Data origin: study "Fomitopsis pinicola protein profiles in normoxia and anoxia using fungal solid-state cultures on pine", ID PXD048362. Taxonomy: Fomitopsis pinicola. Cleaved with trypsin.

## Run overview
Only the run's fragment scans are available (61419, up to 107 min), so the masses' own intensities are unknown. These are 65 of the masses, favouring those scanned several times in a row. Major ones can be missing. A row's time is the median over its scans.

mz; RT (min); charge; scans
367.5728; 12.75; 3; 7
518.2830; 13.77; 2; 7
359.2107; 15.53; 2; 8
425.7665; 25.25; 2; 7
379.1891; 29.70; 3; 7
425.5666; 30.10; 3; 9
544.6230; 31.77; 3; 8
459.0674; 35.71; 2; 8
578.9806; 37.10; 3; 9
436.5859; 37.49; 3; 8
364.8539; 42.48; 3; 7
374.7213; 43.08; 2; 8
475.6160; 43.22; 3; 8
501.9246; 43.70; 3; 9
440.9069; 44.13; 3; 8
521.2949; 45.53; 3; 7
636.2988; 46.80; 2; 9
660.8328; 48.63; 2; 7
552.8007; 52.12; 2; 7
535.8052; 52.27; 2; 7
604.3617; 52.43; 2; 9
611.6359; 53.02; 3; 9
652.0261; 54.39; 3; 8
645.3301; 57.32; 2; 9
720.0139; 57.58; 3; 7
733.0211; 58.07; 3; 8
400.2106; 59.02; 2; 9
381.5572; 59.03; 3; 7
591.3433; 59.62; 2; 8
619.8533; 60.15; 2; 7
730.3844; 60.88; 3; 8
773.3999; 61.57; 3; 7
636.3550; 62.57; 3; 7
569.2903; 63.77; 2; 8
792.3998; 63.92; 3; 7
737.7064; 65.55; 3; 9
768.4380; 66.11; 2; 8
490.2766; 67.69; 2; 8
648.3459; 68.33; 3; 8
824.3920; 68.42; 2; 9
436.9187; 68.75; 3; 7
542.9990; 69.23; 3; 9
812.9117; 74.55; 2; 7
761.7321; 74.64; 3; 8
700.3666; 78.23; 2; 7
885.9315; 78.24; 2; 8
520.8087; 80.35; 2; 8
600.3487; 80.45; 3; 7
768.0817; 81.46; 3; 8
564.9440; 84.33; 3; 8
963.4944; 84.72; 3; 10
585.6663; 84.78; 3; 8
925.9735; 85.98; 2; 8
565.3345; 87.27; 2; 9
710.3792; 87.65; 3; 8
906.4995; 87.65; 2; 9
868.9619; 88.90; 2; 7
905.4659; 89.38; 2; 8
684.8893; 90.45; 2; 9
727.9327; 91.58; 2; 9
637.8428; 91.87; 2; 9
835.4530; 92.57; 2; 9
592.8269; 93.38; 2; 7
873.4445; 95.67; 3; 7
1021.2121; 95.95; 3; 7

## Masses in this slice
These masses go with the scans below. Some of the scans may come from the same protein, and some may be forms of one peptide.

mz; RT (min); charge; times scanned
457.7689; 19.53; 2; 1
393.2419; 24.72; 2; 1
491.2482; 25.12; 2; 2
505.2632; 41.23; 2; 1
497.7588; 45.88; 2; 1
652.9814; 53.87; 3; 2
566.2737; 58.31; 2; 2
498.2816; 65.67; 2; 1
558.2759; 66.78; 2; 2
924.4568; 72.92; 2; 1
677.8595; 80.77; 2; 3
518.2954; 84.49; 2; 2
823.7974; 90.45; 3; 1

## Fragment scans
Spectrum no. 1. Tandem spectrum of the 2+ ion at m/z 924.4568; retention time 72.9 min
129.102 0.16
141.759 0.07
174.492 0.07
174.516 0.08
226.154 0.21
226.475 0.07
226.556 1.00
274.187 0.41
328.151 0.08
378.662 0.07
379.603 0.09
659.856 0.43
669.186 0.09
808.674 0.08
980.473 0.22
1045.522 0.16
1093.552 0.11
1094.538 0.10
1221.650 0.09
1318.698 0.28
Ions assigned: {"y(2)": 274.187, "y(8)": 980.473, "y(9)": 1093.552, "y(10)": 1221.650, "y(11)": 1318.698, "y(11)++": 659.856, "b(3)": 328.151, "int(PK)": 226.154}
Suggested sequence: [Acetyl]-ADVSDPKIDEAYLDVR
Estimated confidence: very likely, 90%
Alternatives: none found

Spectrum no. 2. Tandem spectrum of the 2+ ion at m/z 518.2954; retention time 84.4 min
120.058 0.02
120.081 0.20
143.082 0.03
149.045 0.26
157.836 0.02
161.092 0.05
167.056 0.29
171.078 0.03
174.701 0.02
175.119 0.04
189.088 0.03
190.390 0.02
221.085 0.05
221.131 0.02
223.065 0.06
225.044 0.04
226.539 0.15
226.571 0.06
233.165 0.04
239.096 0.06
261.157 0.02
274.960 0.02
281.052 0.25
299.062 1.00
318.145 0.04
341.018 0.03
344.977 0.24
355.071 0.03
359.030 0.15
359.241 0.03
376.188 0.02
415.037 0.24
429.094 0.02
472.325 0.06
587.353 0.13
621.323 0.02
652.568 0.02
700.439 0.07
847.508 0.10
Ions assigned: {"y(1)": 175.119, "y(3)": 359.241, "y(4)": 472.325, "y(5)": 587.353, "y(6)": 700.439, "y(7)": 847.508, "b(2)": 189.088, "b(2)-H2O": 171.078, "b(3)-H2O": 318.145, "a(2)": 161.092, "imm F": 120.081}
Suggested sequence: STFLDILAR
Estimated confidence: near certain, 99%
Alternatives: none found

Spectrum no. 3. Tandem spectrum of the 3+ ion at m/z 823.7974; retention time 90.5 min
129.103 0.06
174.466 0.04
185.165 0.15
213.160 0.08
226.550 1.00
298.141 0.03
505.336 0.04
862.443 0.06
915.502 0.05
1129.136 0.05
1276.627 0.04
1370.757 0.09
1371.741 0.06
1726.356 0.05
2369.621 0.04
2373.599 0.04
Ions assigned: {"y(10)": 862.443, "y(15)": 1370.757, "y(24)++": 1129.136, "b(2)": 213.160, "y(1)-H2O": 129.103, "a(2)": 185.165}
Suggested sequence: VILDSISGSVKPGQLLAIMGASGAGK
Estimated confidence: toss-up, 60%
Alternatives: none found

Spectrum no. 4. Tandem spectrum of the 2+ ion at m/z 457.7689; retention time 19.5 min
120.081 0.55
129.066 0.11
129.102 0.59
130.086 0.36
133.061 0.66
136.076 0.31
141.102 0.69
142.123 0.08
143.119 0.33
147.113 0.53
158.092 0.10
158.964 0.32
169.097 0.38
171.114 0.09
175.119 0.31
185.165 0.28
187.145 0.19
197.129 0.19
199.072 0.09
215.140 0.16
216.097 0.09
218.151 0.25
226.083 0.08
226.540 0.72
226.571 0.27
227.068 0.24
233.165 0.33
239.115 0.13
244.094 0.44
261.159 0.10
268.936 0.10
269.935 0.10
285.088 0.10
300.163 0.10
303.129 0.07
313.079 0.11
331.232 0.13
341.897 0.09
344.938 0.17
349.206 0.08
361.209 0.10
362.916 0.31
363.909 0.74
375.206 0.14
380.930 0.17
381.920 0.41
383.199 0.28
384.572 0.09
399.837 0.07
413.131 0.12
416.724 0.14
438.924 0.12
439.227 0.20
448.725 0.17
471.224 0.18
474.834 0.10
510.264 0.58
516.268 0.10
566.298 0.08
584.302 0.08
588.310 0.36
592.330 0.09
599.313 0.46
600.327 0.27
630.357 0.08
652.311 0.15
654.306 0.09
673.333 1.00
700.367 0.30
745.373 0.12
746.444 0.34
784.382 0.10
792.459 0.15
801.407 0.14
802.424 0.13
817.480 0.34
Ions assigned: {"y(1)": 147.113, "y(2)": 218.151, "y(3)": 331.232, "b(4)": 471.224, "b(5)": 584.302, "y(1)-H2O": 129.102, "y(1)-NH3": 130.086, "b(5)-H2O": 566.298}
Suggested sequence: LNNELLAK
Estimated confidence: toss-up, 45%
Alternatives: none found

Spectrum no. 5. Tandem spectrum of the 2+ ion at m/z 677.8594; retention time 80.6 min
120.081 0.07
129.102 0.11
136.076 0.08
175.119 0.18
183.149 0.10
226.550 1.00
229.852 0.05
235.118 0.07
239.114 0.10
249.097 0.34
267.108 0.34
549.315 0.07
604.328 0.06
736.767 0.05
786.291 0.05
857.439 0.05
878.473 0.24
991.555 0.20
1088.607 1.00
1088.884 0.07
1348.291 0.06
Ions assigned: {"y(1)": 175.119, "y(4)": 549.315, "y(7)": 878.473, "y(8)": 991.555, "y(9)": 1088.607, "b(2)": 267.108, "y(10)-H2O++": 604.328, "b(2)-H2O": 249.097, "a(2)": 239.114, "int(HP)": 235.118, "imm F": 120.081}
Suggested sequence: [Acetyl]-SHPLSLENIFR
Estimated confidence: near certain, 99%
Alternatives: none found

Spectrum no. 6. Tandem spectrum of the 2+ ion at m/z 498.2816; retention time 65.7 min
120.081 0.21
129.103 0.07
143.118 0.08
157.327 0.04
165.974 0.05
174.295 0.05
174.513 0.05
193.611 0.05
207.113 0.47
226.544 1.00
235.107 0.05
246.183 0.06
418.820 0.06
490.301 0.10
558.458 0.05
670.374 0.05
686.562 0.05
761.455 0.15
Ions assigned: {"y(2)": 246.183, "y(4)": 490.301, "y(7)": 761.455, "b(2)": 235.107, "y(1)-H2O": 129.103, "a(2)": 207.113, "imm F": 120.081}
Suggested sequence: SFGITPFVK
Estimated confidence: very likely, 90%
Alternatives: none found

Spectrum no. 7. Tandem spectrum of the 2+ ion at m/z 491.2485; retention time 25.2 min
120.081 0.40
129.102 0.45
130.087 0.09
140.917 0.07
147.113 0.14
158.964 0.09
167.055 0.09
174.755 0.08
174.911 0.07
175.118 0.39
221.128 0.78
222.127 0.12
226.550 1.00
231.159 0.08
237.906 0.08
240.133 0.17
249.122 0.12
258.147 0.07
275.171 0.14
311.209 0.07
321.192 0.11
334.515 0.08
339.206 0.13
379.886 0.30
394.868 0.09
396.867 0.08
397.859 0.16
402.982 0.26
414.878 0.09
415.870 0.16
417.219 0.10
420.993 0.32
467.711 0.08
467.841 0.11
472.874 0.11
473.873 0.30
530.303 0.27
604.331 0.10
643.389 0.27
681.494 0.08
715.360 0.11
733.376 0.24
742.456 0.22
Ions assigned: {"y(1)": 147.113, "y(2)": 275.171, "y(5)": 604.331, "y(6)": 733.376, "b(2)": 249.122, "y(1)-H2O": 129.102, "y(1)-NH3": 130.087, "y(2)-NH3": 258.147, "y(6)-H2O": 715.360, "a(2)": 221.128, "imm F": 120.081}
Suggested sequence: TFEESLQK
Estimated confidence: likely, 75%
Alternatives: none found

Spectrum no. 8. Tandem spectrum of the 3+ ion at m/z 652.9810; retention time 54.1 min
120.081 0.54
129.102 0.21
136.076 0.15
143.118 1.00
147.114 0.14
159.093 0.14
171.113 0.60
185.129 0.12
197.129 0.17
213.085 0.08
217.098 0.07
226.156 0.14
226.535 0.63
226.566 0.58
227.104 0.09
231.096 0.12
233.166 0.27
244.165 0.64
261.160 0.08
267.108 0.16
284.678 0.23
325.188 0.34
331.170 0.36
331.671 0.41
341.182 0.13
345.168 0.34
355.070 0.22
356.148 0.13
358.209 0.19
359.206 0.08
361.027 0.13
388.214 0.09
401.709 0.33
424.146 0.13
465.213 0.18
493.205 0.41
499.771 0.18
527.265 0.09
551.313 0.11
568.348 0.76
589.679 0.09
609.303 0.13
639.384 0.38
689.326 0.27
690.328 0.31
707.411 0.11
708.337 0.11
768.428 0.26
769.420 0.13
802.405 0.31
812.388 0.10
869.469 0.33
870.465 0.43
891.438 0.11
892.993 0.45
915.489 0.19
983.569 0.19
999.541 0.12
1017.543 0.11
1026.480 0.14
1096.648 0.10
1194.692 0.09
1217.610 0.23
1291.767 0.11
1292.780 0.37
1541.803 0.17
Ions assigned: {"y(1)": 147.114, "y(5)": 527.265, "y(8)": 812.388, "y(10)": 1026.480, "b(2)": 261.160, "b(6)": 689.326, "y(1)-H2O": 129.102, "y(6)-NH3": 609.303, "y(13)-NH3++": 690.328, "a(2)": 233.166, "imm F": 120.081}
Suggested sequence: FIDNAQEIDVDAVAHDGK
Estimated confidence: very likely, 90%
Alternatives: none found
Apparently also in the isolation window: VAPEEHPVLLTEAPLNPK, 3+, precursor 652.03. Ions: b(2) 171.113, y(2) 244.165, y(3) 358.209, y(5) 568.348, y(6) 639.384, y(7) 768.428, y(8) 869.469, y(12) 1291.767

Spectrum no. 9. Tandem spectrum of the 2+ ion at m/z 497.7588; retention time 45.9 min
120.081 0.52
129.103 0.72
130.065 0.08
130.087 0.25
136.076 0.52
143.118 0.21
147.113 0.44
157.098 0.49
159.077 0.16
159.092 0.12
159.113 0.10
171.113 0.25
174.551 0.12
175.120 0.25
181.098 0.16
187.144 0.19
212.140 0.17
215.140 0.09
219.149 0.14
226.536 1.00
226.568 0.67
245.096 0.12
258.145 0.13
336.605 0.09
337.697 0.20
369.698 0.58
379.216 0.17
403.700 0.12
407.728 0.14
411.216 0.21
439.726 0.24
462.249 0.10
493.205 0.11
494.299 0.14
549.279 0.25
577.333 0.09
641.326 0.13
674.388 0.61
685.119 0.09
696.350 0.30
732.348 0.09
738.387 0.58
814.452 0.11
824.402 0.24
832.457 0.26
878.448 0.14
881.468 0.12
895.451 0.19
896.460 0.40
Ions assigned: {"y(1)": 175.120, "y(3)": 462.249, "y(4)": 549.279, "y(5)": 696.350, "y(6)": 824.402, "y(7)": 895.451, "b(2)": 171.113, "y(6)-H2O++": 403.700, "a(2)": 143.118, "imm F": 120.081, "imm W": 159.092}
Suggested sequence: VAQFSWTR
Estimated confidence: near certain, 99%
Alternatives: none found
Apparently also in the isolation window: VGTPM[Oxidation]FTVK, 2+, precursor 498.27. Ions: y(1) 147.113, b(2) 157.098, b(3) 258.145, y(4) 494.299, y(6) 738.387, y(8) 896.460

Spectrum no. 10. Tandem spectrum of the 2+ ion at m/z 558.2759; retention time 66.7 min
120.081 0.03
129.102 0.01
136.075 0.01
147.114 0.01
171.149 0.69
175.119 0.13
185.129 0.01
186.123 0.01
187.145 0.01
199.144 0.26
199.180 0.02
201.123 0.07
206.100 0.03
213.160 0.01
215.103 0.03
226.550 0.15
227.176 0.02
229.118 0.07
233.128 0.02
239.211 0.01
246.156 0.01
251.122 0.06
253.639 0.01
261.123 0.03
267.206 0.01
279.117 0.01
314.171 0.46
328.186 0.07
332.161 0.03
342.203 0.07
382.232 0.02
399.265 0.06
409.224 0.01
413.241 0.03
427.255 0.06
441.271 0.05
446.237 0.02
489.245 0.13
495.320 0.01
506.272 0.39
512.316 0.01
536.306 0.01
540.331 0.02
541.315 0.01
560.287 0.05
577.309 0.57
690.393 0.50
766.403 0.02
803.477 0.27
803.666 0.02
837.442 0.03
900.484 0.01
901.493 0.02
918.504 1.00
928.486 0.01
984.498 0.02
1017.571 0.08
Ions assigned: {"y(1)": 147.114, "y(4)": 536.306, "y(6)": 766.403, "y(7)": 837.442, "y(8)": 984.498, "b(2)": 279.117, "y(1)-H2O": 129.102, "a(2)": 251.122, "imm F": 120.081}
Suggested sequence: MFATEFELK
Estimated confidence: very likely, 90%
Alternatives: none found

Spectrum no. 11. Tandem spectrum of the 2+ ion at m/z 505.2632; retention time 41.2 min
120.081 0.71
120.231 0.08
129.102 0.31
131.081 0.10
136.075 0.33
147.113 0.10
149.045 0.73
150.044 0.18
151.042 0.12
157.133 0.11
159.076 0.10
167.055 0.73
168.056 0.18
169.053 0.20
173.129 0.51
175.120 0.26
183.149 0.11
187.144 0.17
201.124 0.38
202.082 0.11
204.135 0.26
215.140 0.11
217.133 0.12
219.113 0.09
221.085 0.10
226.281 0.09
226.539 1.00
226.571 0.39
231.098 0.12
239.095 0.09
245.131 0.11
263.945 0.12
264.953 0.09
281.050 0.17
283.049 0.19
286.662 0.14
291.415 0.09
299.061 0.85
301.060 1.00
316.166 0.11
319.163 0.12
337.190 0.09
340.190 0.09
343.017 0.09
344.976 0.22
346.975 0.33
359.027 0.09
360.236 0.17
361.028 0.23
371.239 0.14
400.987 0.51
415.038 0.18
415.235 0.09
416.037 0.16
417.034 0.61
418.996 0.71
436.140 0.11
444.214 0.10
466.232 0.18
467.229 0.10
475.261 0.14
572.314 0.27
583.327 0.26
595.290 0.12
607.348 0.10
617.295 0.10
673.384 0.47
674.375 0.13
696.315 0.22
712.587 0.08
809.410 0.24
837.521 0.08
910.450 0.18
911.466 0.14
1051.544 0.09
Ions assigned: {"y(1)": 147.113, "y(2)": 204.135, "y(3)": 319.163, "y(4)": 466.232, "y(6)": 696.315, "y(7)": 809.410, "y(8)": 910.450, "b(2)": 201.124, "y(1)-H2O": 129.102, "a(2)": 173.129, "imm F": 120.081}
Suggested sequence: VTITEFDGK
Estimated confidence: near certain, 99%
Alternatives: none found

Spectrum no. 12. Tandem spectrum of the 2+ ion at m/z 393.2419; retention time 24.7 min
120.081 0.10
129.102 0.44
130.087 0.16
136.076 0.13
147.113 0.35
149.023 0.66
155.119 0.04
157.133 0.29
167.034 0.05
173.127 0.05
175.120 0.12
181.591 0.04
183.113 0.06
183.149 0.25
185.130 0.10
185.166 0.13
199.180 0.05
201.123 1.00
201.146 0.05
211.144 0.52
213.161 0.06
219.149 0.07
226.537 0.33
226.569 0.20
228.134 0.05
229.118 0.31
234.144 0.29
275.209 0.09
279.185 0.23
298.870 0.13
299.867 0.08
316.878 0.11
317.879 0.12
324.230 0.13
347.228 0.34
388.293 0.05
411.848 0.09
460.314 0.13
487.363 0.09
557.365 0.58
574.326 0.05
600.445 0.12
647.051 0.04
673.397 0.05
Ions assigned: no ion series assigned
Suggested sequence: unknown

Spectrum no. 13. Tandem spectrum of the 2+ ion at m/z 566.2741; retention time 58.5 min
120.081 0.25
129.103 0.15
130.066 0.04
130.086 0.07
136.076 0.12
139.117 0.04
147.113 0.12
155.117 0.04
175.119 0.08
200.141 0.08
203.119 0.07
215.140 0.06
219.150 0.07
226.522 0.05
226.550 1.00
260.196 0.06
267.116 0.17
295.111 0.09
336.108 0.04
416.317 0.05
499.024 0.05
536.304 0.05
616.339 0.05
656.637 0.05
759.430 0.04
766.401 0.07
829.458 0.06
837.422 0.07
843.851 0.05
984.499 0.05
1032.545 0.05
Against scan 10, the neutral mass is about 16.00 Da heavier. The peaks in common include scan 10's y(1), y(4), y(6) and y(8). Shifted by that mass: that scan's b(2) to 295.111.
Ions assigned: {"y(1)": 147.113, "y(2)": 260.196, "y(4)": 536.304, "y(6)": 766.401, "y(7)": 837.422, "y(8)": 984.499, "b(2)": 295.111, "y(1)-H2O": 129.103, "y(1)-NH3": 130.086, "a(2)": 267.116, "imm F": 120.081}
Suggested sequence: M[Oxidation]FATEFELK
Estimated confidence: near certain, 99%
Alternatives: none found

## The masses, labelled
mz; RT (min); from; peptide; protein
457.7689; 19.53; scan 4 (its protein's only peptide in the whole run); LNNELLAK (only a guess); SERPINA1 of Bos taurus, a contaminant, if the peptide is right (rests on one peptide)
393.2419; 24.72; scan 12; unknown; -
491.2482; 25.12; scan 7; TFEESLQK (uncertain); Ammonium-dependent carbamoyl phosphate synthetase (S8FML4), if the peptide is right
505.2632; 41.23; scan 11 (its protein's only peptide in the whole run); VTITEFDGK; DUF300-domain-containing protein (S8DT37) (rests on one peptide)
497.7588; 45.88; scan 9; VAQFSWTR; Ammonium-dependent carbamoyl phosphate synthetase (S8FML4)
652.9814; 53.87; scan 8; FIDNAQEIDVDAVAHDGK; Ammonium-dependent carbamoyl phosphate synthetase (S8FML4)
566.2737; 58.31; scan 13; M[Oxidation]FATEFELK; NAD-binding protein (S8F6J1)
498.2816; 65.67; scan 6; SFGITPFVK; Ammonium-dependent carbamoyl phosphate synthetase (S8FML4)
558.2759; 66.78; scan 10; MFATEFELK; NAD-binding protein (S8F6J1)
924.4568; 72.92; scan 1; [Acetyl]-ADVSDPKIDEAYLDVR; ADF-H domain-containing protein (S8FVP2)
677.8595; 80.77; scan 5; [Acetyl]-SHPLSLENIFR; NAD-binding protein (S8F6J1)
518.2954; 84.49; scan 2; STFLDILAR; ABC transporter domain-containing protein (S8EEX5)
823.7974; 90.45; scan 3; VILDSISGSVKPGQLLAIMGASGAGK (uncertain); ABC transporter domain-containing protein (S8EEX5), if the peptide is right

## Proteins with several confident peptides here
- Scans 5, 10 and 13: 2 peptides of NAD-binding protein (FOMPIDRAFT_1026145, S8F6J1, Fomitopsis schrenkii). These scans cover residues 2-12 and 208-216 of its 299 residues.
- Scans 6, 8 and 9: 3 peptides of Ammonium-dependent carbamoyl phosphate synthetase (FOMPIDRAFT_95678, S8FML4, Fomitopsis schrenkii). These scans cover residues 589-597, 824-841 and 968-975 of its 1167 residues. Scan 7 may belong here too.